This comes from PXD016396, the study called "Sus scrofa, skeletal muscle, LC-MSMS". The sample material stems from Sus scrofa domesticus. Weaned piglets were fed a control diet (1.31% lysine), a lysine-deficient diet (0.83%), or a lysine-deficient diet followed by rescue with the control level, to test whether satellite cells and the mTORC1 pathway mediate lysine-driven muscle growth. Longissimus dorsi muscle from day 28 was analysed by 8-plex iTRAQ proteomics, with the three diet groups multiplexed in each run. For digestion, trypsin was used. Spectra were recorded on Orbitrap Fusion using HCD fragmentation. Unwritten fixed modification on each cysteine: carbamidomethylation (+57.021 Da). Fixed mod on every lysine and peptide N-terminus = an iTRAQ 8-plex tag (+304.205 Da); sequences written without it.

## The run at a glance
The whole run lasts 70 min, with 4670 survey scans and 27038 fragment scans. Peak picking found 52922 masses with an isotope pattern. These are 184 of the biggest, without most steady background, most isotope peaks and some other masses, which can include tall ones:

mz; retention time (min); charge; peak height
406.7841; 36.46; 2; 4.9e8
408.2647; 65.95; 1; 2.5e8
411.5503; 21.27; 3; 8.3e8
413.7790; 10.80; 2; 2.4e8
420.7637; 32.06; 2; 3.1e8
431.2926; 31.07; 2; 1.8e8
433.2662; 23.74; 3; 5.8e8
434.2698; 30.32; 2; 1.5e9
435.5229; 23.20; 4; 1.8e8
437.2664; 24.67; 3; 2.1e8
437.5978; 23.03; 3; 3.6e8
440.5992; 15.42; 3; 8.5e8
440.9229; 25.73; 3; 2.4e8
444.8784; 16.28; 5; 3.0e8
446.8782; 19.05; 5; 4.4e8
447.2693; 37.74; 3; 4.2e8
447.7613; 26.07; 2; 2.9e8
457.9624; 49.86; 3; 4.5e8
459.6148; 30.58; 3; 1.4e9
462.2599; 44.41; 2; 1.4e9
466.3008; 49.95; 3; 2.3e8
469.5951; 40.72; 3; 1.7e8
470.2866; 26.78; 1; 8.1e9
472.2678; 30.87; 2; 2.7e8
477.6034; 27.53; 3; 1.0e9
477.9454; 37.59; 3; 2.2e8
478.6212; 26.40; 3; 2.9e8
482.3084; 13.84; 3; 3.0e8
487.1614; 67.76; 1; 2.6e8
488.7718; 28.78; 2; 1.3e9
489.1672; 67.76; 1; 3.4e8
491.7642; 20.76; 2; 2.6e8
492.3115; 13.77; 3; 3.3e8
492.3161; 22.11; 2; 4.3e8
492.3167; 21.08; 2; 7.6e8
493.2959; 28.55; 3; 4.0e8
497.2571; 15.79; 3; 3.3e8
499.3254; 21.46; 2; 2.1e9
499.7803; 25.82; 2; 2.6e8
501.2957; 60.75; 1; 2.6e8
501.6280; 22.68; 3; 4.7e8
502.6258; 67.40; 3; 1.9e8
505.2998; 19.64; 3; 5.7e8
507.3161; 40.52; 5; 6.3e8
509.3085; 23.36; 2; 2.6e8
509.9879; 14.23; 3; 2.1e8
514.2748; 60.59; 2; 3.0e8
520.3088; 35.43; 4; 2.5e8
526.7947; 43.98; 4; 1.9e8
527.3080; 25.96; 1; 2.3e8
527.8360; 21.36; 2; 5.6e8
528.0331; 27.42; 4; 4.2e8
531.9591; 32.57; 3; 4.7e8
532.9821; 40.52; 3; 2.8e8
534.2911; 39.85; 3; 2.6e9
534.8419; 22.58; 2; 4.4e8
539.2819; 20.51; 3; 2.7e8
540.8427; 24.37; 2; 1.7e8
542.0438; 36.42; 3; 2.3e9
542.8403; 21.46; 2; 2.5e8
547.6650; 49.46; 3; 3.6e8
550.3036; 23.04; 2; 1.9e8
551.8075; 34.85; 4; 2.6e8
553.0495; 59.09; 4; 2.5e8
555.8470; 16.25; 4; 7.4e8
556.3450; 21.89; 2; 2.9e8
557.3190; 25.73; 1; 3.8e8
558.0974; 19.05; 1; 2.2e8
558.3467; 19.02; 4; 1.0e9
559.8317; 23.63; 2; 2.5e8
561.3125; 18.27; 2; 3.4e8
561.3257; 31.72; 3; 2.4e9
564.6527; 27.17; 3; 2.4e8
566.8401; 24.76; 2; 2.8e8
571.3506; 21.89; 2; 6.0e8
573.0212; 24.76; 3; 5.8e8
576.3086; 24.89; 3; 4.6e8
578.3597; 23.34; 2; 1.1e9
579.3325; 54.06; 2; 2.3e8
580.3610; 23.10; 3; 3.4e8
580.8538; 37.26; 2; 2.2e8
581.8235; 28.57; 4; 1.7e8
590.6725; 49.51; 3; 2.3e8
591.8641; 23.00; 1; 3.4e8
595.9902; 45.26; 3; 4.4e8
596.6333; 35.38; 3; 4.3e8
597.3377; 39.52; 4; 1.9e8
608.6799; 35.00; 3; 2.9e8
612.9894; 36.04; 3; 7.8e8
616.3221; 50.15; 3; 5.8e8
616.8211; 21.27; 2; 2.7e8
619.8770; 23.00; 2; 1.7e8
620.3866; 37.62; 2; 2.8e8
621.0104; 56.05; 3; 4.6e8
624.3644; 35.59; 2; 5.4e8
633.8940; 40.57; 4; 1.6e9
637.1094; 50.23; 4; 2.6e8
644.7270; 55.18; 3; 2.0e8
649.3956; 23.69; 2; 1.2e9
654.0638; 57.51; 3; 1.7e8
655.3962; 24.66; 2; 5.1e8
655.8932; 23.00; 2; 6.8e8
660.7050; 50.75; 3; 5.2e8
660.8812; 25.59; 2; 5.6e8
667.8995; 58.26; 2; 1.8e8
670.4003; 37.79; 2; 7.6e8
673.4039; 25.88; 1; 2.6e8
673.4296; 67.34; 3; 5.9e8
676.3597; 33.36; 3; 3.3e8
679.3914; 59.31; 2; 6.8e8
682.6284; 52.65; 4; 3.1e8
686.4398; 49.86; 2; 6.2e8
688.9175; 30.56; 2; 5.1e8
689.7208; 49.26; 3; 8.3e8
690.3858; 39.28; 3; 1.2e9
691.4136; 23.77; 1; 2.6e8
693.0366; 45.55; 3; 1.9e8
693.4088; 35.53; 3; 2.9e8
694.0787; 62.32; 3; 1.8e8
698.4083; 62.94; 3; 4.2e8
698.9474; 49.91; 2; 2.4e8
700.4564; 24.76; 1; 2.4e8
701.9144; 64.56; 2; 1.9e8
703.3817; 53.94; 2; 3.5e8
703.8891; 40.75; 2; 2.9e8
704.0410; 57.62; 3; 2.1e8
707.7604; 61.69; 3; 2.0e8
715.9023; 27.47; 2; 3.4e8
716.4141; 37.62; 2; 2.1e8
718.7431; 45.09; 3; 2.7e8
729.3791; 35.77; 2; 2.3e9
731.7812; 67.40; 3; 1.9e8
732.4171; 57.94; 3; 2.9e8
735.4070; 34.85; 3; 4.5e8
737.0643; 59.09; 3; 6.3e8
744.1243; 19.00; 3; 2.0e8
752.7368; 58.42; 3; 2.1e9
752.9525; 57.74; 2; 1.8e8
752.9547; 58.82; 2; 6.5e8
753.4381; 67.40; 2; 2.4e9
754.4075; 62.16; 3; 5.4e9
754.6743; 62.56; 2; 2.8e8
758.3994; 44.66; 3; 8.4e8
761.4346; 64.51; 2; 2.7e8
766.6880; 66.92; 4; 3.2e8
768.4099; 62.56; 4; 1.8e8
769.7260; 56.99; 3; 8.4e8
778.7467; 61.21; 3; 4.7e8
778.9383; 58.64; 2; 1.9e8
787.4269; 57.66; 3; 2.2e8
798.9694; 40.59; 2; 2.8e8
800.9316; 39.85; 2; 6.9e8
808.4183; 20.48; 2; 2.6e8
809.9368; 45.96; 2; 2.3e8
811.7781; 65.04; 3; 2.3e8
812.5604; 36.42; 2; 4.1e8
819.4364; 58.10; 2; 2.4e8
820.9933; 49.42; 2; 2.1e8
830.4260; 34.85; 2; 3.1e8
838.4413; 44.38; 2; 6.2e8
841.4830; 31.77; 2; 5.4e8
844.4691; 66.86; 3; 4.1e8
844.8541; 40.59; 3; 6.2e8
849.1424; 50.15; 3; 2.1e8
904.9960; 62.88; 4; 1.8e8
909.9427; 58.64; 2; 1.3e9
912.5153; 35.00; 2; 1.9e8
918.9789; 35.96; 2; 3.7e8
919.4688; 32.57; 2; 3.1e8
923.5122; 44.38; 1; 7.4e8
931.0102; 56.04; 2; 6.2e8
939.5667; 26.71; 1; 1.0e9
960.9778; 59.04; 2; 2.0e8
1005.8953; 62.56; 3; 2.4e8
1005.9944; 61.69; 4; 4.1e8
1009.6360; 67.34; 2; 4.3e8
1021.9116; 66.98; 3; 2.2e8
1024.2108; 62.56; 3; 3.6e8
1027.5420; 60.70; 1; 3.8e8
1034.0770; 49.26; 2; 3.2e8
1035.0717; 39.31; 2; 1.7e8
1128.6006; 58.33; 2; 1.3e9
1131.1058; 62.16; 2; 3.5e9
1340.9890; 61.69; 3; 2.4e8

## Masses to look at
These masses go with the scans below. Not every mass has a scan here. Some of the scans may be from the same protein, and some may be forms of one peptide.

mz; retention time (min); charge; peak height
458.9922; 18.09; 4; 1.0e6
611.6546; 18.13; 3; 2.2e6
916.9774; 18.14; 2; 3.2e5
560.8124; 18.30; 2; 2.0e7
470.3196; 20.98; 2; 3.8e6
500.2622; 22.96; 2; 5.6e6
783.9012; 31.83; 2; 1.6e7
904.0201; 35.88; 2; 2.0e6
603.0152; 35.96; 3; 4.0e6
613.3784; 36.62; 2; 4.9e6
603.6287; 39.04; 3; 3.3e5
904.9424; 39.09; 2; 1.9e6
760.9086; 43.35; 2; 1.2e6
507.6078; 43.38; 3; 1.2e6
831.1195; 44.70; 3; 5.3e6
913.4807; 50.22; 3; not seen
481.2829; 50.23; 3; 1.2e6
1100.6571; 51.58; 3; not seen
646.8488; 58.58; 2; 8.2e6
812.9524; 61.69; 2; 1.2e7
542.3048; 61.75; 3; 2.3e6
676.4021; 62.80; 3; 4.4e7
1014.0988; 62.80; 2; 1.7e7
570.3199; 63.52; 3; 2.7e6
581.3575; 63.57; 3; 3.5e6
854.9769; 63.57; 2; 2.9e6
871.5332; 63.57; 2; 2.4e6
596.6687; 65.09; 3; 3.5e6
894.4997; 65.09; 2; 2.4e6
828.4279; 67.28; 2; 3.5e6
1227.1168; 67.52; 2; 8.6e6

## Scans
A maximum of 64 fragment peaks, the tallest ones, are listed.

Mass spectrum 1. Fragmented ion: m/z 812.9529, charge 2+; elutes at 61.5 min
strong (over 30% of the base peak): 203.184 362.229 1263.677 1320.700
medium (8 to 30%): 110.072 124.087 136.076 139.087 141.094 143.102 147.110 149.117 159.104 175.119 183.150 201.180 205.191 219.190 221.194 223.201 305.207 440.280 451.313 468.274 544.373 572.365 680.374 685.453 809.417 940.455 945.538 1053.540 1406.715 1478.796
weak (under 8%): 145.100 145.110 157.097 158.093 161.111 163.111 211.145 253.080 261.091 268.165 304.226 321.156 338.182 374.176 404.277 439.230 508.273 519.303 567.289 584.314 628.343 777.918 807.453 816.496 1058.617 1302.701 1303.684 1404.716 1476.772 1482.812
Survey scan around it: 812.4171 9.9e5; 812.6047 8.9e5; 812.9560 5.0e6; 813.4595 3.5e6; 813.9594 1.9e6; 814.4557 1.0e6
Annotated peaks:
175.119  y1
338.182  y2
439.230  y3
567.289  y4
680.374  y5
809.417  y6
940.455  y7
1053.540  y8
1263.677  y10
572.365  b3
685.453  b4
816.496  b5
945.538  b6
1058.617  b7
158.093  y1-NH3
321.156  y2-NH3
544.373  a3
374.176  int. LME
584.314  int. PILME
136.076  Imm-Y
Best candidate: GPILMELQTYR
Estimated confidence: 99%
From: Pyruvate dehydrogenase E1 component subunit alpha, somatic form, mitochondrial (PDHA1, P29804)

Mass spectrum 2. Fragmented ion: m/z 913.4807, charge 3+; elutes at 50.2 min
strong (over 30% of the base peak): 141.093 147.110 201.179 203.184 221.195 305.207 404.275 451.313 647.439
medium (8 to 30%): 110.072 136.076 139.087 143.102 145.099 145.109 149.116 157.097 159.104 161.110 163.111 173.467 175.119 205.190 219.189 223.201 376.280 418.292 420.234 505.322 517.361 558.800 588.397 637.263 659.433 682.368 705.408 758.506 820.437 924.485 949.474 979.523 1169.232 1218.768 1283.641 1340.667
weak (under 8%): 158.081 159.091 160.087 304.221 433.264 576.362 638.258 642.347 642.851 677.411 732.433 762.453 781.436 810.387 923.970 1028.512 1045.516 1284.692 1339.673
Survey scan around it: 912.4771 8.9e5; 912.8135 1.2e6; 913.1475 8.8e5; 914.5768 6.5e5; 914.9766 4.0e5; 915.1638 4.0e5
Annotated peaks: no assignments
Best candidate: none found

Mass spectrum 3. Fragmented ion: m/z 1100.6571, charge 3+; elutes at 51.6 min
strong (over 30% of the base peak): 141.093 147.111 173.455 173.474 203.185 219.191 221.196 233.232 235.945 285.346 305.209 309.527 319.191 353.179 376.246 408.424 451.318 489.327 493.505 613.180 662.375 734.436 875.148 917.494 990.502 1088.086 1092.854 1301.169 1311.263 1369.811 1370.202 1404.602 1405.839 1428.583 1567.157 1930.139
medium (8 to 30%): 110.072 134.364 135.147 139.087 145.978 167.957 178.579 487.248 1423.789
Annotated peaks: no assignments
Best candidate: no confident match

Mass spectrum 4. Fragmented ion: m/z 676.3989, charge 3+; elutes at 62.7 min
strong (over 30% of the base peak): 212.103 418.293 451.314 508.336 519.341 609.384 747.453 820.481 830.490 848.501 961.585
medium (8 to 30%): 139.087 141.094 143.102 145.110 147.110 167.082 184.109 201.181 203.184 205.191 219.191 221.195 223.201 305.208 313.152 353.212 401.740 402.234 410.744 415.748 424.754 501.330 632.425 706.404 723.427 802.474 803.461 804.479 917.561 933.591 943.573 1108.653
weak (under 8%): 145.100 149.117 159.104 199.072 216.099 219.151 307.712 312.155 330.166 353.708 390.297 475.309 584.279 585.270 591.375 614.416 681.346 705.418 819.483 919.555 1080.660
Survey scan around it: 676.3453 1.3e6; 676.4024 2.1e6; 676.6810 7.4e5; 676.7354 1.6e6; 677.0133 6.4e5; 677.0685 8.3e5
Annotated peaks:
451.314  y1
508.336  y2
609.384  y3
723.427  y4
820.481  y5
410.744  y5++
919.555  y6
418.293  b1
519.341  b2
632.425  b3
747.453  b4
848.501  b5
961.585  b6
1108.653  b7
591.375  y3-H2O
705.418  y4-H2O
706.404  y4-NH3
353.212  y4-H2O++
353.708  y4-NH3++
802.474  y5-H2O
803.461  y5-NH3
401.740  y5-H2O++
402.234  y5-NH3++
501.330  b2-H2O
614.416  b3-H2O
830.490  b5-H2O
943.573  b6-H2O
390.297  a1
933.591  a6
1080.660  a7
184.109  int. PN-CO
212.103  int. PN
216.099  int. NT
312.155  int. TLD-H2O
313.152  int. PNT
330.166  int. TLD
Best candidate: LTLDTIFVPNTGK
Estimated confidence: 99%
From: Non-selective voltage-gated ion channel VDAC3 (VDAC3, Q29380)

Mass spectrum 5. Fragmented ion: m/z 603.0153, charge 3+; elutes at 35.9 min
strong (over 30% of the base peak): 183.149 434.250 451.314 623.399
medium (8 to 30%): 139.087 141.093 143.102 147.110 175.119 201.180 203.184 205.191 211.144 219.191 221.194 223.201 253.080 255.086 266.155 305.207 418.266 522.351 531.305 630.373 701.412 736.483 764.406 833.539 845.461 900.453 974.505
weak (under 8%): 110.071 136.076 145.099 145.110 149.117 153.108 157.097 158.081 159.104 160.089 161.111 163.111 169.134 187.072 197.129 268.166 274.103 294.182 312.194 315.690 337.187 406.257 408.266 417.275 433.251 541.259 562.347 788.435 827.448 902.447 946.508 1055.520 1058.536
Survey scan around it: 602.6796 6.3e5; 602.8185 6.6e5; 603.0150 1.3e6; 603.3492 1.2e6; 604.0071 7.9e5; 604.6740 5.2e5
Annotated peaks:
451.314  y1
522.351  y2
623.399  y3
736.483  y4
833.539  y5
417.275  y5++
434.250  b1
531.305  b2
630.373  b3
701.412  b4
788.435  b5
845.461  b6
974.505  b7
408.266  y5-H2O++
827.448  b6-H2O
406.257  a1
946.508  a7
169.134  int. PV-CO
183.149  int. PL-CO
187.072  int. GE
197.129  int. PV
211.144  int. PL
268.166  int. PVA
274.103  int. SGE
541.259  int. PVASGE
Best candidate: EPVASGEPLTAK
Estimated confidence: 99%
From: Taxilin beta (TXLNB, A0A8D1CRE1)

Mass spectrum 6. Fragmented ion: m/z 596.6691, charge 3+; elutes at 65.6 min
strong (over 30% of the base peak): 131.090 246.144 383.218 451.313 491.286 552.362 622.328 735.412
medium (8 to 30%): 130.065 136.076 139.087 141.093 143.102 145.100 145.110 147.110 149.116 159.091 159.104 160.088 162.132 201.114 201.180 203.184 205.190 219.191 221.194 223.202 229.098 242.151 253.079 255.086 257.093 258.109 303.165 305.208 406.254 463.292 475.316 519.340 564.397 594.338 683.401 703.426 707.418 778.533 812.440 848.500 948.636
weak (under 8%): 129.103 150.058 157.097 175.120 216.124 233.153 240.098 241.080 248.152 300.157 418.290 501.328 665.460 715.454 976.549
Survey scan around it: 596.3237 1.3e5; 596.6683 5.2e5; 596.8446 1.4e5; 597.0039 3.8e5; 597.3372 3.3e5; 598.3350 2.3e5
Annotated peaks:
451.313  y1
552.362  y2
683.401  y3
812.440  y4
491.286  b1
622.328  b2
735.412  b3
848.500  b4
976.549  b5
463.292  a1
594.338  a2
707.418  a3
159.091  Imm-W
305.208  cleaved tag
Best candidate: WMIIQEMTK
Estimated confidence: 99%
From: NADH-ubiquinone oxidoreductase chain 2 (MT-ND2, O79875)

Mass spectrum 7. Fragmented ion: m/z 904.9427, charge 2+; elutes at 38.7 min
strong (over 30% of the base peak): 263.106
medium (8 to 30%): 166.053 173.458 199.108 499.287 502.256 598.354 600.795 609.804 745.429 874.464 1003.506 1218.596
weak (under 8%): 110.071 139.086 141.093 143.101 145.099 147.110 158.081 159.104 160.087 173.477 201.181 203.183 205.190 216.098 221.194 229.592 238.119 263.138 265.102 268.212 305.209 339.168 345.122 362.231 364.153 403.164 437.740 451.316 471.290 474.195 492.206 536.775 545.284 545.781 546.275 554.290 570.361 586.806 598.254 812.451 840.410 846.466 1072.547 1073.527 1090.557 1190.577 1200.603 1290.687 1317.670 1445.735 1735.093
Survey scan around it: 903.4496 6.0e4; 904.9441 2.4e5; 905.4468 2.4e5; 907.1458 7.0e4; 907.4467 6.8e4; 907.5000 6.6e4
Annotated peaks:
166.053  y1
263.106  y2
364.153  y3
492.206  y5
362.231  b1
499.287  b2
598.354  b3
745.429  b4
874.464  b5
1003.506  b6
1090.557  b7
545.781  b7++
1218.596  b8
609.804  b8++
1317.670  b9
1445.735  b11
199.108  y2-CH4SO
403.164  y4-H2O
474.195  y5-H2O
1072.547  b7-H2O
536.775  b7-H2O++
1200.603  b8-H2O
600.795  b8-H2O++
471.290  a2
570.361  a3
216.098  int. SQ
110.071  Imm-H
305.209  cleaved tag
Best candidate: GHVFEESQVAGTPM[Oxidation]
Estimated confidence: 95%
From: Elongation factor 2 (A0A8D1M3L4)

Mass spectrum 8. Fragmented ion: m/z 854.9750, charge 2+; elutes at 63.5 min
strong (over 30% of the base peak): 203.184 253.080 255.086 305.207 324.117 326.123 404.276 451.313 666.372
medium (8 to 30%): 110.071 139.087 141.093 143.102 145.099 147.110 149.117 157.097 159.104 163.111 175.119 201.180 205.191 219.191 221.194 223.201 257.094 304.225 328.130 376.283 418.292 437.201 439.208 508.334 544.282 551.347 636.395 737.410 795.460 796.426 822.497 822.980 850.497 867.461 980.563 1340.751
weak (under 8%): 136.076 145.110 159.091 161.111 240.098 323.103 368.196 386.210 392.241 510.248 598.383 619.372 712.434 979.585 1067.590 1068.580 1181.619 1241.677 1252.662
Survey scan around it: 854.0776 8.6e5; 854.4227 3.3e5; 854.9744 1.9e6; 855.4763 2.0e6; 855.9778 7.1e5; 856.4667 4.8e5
Annotated peaks:
451.313  y1
598.383  y2
712.434  y3
404.276  b1
551.347  b2
666.372  b3
737.410  b4
850.497  b5
795.460  y4-CH4SO
979.585  y6-CH4SO
1241.677  y8-CH4SO
376.283  a1
822.497  a5
822.980  precursor-CH4SO++
Best candidate: VFDAIM[Oxidation]NFK
Estimated confidence: 99%
From: Elongation factor 2 (A0A8D1M3L4)

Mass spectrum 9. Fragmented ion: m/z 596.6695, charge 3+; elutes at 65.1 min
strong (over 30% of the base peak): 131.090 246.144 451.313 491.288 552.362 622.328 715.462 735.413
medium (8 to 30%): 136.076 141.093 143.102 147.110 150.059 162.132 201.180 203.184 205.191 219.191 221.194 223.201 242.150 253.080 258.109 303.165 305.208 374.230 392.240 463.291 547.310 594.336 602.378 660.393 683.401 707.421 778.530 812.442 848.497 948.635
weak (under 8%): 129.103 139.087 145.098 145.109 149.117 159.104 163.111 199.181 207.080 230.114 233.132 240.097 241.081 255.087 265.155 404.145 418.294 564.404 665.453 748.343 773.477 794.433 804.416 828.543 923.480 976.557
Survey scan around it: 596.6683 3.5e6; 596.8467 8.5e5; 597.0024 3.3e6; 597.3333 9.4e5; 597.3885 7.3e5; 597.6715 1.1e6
Same precursor as scan 6 and at about the same time. Recurring here: scan 6's b2, b3, b4, b5, y1, y2, y3 and y4.
Annotated peaks:
451.313  y1
552.362  y2
683.401  y3
812.442  y4
491.288  b1
622.328  b2
735.413  b3
848.497  b4
976.557  b5
794.433  y4-H2O
923.480  y5-NH3
463.291  a1
594.336  a2
707.421  a3
230.114  int. QE-CO
240.097  int. QE-H2O
242.150  int. IQ
258.109  int. QE
Best candidate: WMIIQEMTK
Estimated confidence: 99%
From: NADH-ubiquinone oxidoreductase chain 2 (MT-ND2, O79875)

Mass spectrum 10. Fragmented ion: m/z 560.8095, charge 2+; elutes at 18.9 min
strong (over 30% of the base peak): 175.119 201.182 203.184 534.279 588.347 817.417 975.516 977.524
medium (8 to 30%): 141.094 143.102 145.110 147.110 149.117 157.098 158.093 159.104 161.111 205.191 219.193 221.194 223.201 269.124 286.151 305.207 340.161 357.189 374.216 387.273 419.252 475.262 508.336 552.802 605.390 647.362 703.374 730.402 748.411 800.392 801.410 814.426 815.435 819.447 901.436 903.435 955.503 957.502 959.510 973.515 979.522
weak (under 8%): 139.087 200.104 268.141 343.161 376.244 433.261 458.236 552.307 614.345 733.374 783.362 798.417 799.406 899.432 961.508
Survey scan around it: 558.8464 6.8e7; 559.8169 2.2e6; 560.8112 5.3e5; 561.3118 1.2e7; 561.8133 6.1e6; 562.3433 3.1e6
Annotated peaks: no assignments
Best candidate: unknown

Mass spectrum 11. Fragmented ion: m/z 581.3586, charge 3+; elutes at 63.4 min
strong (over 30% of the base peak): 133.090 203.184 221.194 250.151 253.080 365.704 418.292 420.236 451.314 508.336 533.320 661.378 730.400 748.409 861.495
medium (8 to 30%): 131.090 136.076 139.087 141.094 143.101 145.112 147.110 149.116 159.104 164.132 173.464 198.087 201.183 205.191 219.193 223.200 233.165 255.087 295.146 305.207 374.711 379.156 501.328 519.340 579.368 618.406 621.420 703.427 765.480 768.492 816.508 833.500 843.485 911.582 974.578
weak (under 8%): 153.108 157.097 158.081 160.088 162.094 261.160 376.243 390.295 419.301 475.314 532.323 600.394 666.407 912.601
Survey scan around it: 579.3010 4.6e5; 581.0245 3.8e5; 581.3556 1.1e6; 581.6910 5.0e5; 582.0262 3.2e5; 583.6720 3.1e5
Annotated peaks:
451.314  y1
508.336  y2
621.420  y3
768.492  y4
420.236  b1
533.320  b2
661.378  b3
748.409  b4
861.495  b5
974.578  b6
730.400  b4-H2O
843.485  b5-H2O
833.500  a5
Best candidate: DIQSIIFLGK
Estimated confidence: 99%
From: Alpha-1-antichymotrypsin 2 (SERPINA3-2, A0A8D1FDI9)

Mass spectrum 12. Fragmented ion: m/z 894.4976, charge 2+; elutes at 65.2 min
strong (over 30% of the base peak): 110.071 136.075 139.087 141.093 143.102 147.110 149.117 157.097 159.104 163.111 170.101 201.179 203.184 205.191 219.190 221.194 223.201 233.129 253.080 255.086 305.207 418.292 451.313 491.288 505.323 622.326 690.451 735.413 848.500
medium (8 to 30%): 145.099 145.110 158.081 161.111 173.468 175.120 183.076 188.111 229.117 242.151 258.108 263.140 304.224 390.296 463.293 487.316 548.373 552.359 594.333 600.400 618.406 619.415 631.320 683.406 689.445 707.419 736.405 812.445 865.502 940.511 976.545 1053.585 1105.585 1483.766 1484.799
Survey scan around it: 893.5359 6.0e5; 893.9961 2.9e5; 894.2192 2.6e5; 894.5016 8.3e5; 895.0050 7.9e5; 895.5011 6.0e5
The same neutral mass as scan 6, in a different charge state and at about the same time. The peaks in common include scan 6's b2, b3, b4, b5, y1, y2, y3 and y4.
Annotated peaks:
451.313  y1
552.359  y2
683.406  y3
812.445  y4
940.511  y5
1053.585  y6
491.288  b1
622.326  b2
735.413  b3
848.500  b4
976.545  b5
1105.585  b6
463.293  a1
594.333  a2
707.419  a3
Best candidate: WMIIQEMTK
Estimated confidence: 99%
From: NADH-ubiquinone oxidoreductase chain 2 (MT-ND2, O79875)

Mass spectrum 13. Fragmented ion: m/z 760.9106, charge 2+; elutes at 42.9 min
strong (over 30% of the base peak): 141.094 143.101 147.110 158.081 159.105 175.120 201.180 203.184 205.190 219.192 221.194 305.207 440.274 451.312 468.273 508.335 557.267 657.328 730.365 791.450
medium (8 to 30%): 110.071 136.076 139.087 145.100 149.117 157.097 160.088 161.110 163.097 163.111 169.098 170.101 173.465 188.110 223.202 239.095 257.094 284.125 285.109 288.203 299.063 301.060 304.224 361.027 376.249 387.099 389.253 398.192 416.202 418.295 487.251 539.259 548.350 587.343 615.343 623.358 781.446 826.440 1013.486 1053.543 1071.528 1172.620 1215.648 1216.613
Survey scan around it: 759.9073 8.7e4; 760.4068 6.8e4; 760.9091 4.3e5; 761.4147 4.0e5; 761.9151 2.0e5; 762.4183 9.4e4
Annotated peaks:
451.312  y1
508.335  y2
623.358  y3
791.450  y5
1053.543  y7
468.273  b1
615.343  b2
730.365  b3
1013.486  b6
440.274  a1
587.343  a2
136.076  Imm-Y
Best candidate: YFDPAN[Deamidated]GK
Estimated confidence: 99%
From: Elongation factor 2 (A0A8D1M3L4)

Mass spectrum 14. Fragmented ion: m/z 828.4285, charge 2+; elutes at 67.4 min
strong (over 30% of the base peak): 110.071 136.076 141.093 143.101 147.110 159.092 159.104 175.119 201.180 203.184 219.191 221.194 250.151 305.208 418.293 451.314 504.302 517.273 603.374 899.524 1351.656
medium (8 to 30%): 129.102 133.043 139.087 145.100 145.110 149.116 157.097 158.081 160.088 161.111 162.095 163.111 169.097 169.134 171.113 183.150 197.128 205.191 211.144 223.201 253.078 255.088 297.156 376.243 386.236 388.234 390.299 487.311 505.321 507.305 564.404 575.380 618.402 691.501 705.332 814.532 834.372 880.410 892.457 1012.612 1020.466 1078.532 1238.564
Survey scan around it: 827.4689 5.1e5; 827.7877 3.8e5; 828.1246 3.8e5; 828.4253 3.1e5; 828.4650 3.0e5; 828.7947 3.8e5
Annotated peaks:
175.119  y1
388.234  y4
517.273  y5
892.457  y8
1078.532  y9
1238.564  y10
418.293  b1
390.299  a1
133.043  Imm-C(cam)
159.092  Imm-W
Best candidate: LCWFLDEAAAR
Estimated confidence: 99%
From: 6-phosphogluconolactonase (PGLS, A0A4X1UGK7)

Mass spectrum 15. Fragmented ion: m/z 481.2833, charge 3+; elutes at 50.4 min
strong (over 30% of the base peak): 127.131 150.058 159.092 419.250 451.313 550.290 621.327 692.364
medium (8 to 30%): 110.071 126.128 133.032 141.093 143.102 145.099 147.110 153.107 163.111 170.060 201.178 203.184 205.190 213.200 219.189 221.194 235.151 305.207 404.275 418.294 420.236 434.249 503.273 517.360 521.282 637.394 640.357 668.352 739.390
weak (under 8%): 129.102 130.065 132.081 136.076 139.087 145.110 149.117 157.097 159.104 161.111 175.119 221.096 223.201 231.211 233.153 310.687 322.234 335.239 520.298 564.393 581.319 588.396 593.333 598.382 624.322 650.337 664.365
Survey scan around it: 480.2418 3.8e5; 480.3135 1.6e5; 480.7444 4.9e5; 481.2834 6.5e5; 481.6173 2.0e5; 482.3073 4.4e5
Annotated peaks:
451.313  y1
637.394  y2
419.250  b1
550.290  b2
621.327  b3
692.364  b4
310.687  y2-NH3++
593.333  a3
664.365  a4
159.092  Imm-W
305.207  cleaved tag
Best candidate: NMAALWK
Estimated confidence: 99%
From: Pyruvate dehydrogenase E1 component subunit alpha, somatic form, mitochondrial (PDHA1, P29804)

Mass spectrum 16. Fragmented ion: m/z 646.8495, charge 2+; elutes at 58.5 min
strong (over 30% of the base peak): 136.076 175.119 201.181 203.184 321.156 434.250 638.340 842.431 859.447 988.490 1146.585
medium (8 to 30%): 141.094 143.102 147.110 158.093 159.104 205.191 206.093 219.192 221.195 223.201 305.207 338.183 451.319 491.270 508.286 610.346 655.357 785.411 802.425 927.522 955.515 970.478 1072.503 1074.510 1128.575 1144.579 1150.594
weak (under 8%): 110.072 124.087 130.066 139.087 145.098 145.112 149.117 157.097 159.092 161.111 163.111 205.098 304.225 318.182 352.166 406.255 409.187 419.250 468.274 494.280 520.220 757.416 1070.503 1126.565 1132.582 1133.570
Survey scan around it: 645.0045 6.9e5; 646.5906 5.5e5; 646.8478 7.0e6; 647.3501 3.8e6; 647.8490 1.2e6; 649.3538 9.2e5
Annotated peaks:
175.119  y1
338.183  y2
508.286  y4
655.357  y5
802.425  y6
859.447  y7
434.250  b1
491.270  b2
638.340  b3
785.411  b4
842.431  b5
955.515  b6
158.093  y1-NH3
321.156  y2-NH3
406.255  a1
610.346  a3
757.416  a4
927.522  a6
205.098  int. GF
318.182  int. FGL
352.166  int. GFF
409.187  int. GFFG
136.076  Imm-Y
Best candidate: EGFFGLYR
Estimated confidence: 99%
From: Solute carrier family 25 member 12 (SLC25A12, A0A8D1PGY1)

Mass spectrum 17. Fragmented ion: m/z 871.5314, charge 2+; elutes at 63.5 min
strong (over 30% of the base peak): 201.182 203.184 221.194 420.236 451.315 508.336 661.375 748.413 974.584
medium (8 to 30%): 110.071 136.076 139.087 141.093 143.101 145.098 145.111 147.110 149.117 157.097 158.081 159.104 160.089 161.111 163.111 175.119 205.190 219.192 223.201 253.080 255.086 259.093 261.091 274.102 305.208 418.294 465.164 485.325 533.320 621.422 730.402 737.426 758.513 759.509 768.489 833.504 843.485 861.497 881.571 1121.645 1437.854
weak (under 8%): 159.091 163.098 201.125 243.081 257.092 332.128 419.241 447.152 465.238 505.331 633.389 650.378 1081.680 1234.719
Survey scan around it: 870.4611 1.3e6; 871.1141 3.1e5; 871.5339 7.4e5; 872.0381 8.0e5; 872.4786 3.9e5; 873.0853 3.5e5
Same neutral mass as scan 11, at another charge and at about the same time. The peaks in common include that scan's b3, b4, b5, b6, y1, y2, y3 and y4.
Annotated peaks:
451.315  y1
508.336  y2
621.422  y3
768.489  y4
881.571  y5
1081.680  y7
420.236  b1
533.320  b2
661.375  b3
748.413  b4
861.497  b5
974.584  b6
1121.645  b7
1234.719  b8
730.402  b4-H2O
843.485  b5-H2O
505.331  a2
633.389  a3
833.504  a5
Best candidate: DIQSIIFLGK
Estimated confidence: 99%
From: Alpha-1-antichymotrypsin 2 (SERPINA3-2, A0A8D1FDI9)

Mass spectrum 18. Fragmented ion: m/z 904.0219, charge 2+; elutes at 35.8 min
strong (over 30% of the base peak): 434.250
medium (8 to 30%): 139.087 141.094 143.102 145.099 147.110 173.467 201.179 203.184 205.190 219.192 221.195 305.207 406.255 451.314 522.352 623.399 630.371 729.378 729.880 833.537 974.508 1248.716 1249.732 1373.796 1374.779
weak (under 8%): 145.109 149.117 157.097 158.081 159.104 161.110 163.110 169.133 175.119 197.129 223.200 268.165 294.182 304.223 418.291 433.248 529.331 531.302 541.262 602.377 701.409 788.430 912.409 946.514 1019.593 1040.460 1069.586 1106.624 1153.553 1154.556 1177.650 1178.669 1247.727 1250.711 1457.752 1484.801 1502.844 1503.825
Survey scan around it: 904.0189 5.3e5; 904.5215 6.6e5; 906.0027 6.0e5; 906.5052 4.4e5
Same neutral mass as scan 5, at another charge and at about the same time. The peaks in common include scan 5's b3, b4, b5, b7, y1, y2, y3 and y5.
Annotated peaks:
451.314  y1
522.352  y2
623.399  y3
833.537  y5
1019.593  y7
1106.624  y8
1177.650  y9
1373.796  y11
434.250  b1
531.302  b2
630.371  b3
701.409  b4
788.430  b5
974.508  b7
406.255  a1
602.377  a3
169.133  int. PV-CO
197.129  int. PV
268.165  int. PVA
Best candidate: EPVASGEPLTAK
Estimated confidence: 99%
From: Taxilin beta (TXLNB, A0A8D1CRE1)

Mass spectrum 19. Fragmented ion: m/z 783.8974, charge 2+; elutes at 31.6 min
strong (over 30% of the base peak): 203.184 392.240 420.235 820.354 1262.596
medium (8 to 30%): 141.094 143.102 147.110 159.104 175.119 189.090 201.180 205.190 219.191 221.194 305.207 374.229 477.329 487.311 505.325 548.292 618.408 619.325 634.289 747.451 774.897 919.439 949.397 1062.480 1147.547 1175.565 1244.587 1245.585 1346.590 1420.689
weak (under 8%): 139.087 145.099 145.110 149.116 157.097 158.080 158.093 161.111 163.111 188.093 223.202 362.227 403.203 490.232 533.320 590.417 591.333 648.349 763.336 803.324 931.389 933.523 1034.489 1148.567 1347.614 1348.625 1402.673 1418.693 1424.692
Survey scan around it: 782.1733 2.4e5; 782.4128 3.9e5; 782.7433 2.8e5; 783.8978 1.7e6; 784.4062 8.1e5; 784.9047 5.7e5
Annotated peaks:
175.119  y1
403.203  y5
490.232  y6
634.289  y8
763.336  y9
820.354  y10
949.397  y11
1062.480  y12
1175.565  y13
392.240  b1
505.325  b2
618.408  b3
747.451  b4
933.523  b6
158.093  y1-NH3
803.324  y10-NH3
931.389  y11-H2O
487.311  b2-H2O
477.329  a2
590.417  a3
774.897  precursor-H2O++
Best candidate: SLLEGEGSSGGGGR
Estimated confidence: 99%
From: Keratin, type I cytoskeletal 10 (KRT10, P13645, Homo sapiens) (or a close relative), a common contaminant

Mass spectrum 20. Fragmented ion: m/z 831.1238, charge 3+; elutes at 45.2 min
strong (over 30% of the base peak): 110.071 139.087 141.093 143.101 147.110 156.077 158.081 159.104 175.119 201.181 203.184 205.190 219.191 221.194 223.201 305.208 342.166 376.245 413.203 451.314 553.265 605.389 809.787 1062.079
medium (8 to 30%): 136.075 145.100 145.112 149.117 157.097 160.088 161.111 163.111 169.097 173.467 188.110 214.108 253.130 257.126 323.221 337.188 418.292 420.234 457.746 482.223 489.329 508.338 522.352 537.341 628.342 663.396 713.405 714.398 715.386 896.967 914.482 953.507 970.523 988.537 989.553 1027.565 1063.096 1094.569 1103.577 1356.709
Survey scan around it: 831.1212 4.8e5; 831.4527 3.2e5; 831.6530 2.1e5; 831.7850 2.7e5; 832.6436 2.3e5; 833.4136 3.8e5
Annotated peaks: no assignments
Best candidate: unknown

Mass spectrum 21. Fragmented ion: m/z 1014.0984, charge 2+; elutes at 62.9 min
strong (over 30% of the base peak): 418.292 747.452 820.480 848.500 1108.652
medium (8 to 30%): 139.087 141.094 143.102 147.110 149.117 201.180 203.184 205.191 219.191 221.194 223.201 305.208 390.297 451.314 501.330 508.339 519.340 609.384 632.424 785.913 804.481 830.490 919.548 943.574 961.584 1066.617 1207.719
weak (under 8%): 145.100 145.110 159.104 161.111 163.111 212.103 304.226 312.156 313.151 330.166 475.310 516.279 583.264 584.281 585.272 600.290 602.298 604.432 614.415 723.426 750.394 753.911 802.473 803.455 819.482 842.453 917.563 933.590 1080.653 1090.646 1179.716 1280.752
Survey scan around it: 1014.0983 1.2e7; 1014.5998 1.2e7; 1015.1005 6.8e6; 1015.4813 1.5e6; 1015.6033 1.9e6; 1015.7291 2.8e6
The same neutral mass as scan 4, at another charge and at about the same time. Shared peaks include that scan's b6, b7, y1, y2, y3, y4, y5 and y6.
Annotated peaks:
451.314  y1
508.339  y2
609.384  y3
723.426  y4
820.480  y5
919.548  y6
1066.617  y7
1280.752  y9
418.292  b1
519.340  b2
632.424  b3
747.452  b4
848.500  b5
961.584  b6
1108.652  b7
1207.719  b8
802.473  y5-H2O
803.455  y5-NH3
501.330  b2-H2O
614.415  b3-H2O
830.490  b5-H2O
943.574  b6-H2O
1090.646  b7-H2O
390.297  a1
604.432  a3
933.590  a6
1080.653  a7
1179.716  a8
212.103  int. PN
312.156  int. TLD-H2O
313.151  int. PNT
330.166  int. TLD
Best candidate: LTLDTIFVPNTGK
Estimated confidence: 99%
From: Non-selective voltage-gated ion channel VDAC3 (VDAC3, Q29380)

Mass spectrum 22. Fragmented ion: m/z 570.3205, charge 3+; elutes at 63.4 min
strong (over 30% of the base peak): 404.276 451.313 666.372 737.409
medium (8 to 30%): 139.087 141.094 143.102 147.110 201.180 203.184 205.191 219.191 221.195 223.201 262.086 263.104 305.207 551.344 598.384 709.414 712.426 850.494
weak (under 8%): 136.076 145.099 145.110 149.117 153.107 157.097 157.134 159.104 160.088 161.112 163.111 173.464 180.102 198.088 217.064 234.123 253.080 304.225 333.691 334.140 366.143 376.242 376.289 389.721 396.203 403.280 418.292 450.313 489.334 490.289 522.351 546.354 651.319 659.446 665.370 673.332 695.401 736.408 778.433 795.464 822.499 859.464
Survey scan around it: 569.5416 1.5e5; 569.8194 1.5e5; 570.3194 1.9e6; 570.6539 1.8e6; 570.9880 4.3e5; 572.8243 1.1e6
The same neutral mass as scan 8, in a different charge state and at about the same time. The peaks in common include scan 8's b1, b2, b3, b4, b5, y1, y2 and y3.
Annotated peaks:
451.313  y1
598.384  y2
712.426  y3
859.464  y4
404.276  b1
551.344  b2
666.372  b3
737.409  b4
850.494  b5
695.401  y3-NH3
795.464  y4-CH4SO
376.289  a1
709.414  a4
822.499  a5
262.086  int. M[Oxidation]N
334.140  int. FDA
Best candidate: VFDAIM[Oxidation]NFK
Estimated confidence: 99%
From: Elongation factor 2 (A0A8D1M3L4)

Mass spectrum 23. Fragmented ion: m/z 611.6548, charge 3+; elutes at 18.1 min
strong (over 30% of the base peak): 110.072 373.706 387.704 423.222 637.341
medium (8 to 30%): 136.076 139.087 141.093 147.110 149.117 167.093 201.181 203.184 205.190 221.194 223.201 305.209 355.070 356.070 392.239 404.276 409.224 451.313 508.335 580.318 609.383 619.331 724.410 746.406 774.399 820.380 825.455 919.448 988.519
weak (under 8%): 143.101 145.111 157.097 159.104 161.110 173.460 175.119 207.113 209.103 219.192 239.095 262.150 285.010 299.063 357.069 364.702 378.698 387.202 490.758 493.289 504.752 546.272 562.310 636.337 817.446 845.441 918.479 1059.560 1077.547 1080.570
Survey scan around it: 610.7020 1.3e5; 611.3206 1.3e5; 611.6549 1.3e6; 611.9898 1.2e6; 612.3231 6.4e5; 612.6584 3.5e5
Annotated peaks:
451.313  y1
508.335  y2
609.383  y3
724.410  y4
825.455  y5
988.519  y6
1059.560  y7
392.239  b1
493.289  b2
580.318  b3
637.341  b4
774.399  b5
387.704  b5++
845.441  b6
423.222  b6++
504.752  b7++
562.310  b3-H2O
619.331  b4-H2O
378.698  b5-H2O++
546.272  b8-H2O++
746.406  a5
817.446  a6
209.103  int. HA
110.072  Imm-H
136.076  Imm-Y
305.209  cleaved tag
Best candidate: STSGHAYTDTGK
Estimated confidence: 99%
From: Non-selective voltage-gated ion channel VDAC3 (VDAC3, Q29380)

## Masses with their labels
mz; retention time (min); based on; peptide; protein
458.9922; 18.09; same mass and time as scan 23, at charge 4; STSGHAYTDTGK; VDAC3
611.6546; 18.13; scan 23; STSGHAYTDTGK; VDAC3
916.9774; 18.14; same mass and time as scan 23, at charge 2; STSGHAYTDTGK; VDAC3
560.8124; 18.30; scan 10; unknown; -
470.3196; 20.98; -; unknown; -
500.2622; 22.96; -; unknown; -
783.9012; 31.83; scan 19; SLLEGEGSSGGGGR; KRT10 of Homo sapiens (or a close relative), a contaminant
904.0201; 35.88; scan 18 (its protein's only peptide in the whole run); EPVASGEPLTAK; TXLNB (rests on one peptide)
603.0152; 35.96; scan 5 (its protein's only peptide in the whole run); EPVASGEPLTAK; TXLNB (rests on one peptide)
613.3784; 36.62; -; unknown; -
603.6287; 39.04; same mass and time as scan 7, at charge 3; GHVFEESQVAGTPM[Oxidation]; Elongation factor 2 (A0A8D1M3L4)
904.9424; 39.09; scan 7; GHVFEESQVAGTPM[Oxidation]; Elongation factor 2 (A0A8D1M3L4)
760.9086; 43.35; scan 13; YFDPAN[Deamidated]GK; Elongation factor 2 (A0A8D1M3L4)
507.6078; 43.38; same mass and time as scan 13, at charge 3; YFDPAN[Deamidated]GK; Elongation factor 2 (A0A8D1M3L4)
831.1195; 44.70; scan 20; unknown; -
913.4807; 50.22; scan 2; unknown; -
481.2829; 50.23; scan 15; NMAALWK; PDHA1
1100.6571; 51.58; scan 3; unknown; -
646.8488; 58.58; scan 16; EGFFGLYR; SLC25A12
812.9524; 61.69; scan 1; GPILMELQTYR; PDHA1
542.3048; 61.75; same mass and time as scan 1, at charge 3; GPILMELQTYR; PDHA1
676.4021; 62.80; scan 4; LTLDTIFVPNTGK; VDAC3
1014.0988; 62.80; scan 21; LTLDTIFVPNTGK; VDAC3
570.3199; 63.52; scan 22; VFDAIM[Oxidation]NFK; Elongation factor 2 (A0A8D1M3L4)
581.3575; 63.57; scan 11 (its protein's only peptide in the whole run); DIQSIIFLGK; SERPINA3-2 (rests on one peptide)
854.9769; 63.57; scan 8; VFDAIM[Oxidation]NFK; Elongation factor 2 (A0A8D1M3L4)
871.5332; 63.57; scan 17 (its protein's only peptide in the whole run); DIQSIIFLGK; SERPINA3-2 (rests on one peptide)
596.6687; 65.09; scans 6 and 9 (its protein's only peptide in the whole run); WMIIQEMTK; MT-ND2 (rests on one peptide)
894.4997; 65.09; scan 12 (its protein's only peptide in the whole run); WMIIQEMTK; MT-ND2 (rests on one peptide)
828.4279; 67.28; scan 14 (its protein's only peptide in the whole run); LCWFLDEAAAR; PGLS (rests on one peptide)
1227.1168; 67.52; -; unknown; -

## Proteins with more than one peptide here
- Scans 1 and 15: 2 peptides of Pyruvate dehydrogenase E1 component subunit alpha, somatic form, mitochondrial (PDHA1, P29804). These scans cover residues 208-214 and 277-287 of its 389 residues.
- Scans 4, 21 and 23: 2 peptides of Non-selective voltage-gated ion channel VDAC3 (VDAC3, Q29380). These scans cover residues 42-53 and 97-109 of its 283 residues.
- Scans 7, 8, 13 and 22: 3 peptides of Elongation factor 2 (A0A8D1M3L4). These scans cover residues 292-299, 327-335 and 795-808 of its 885 residues.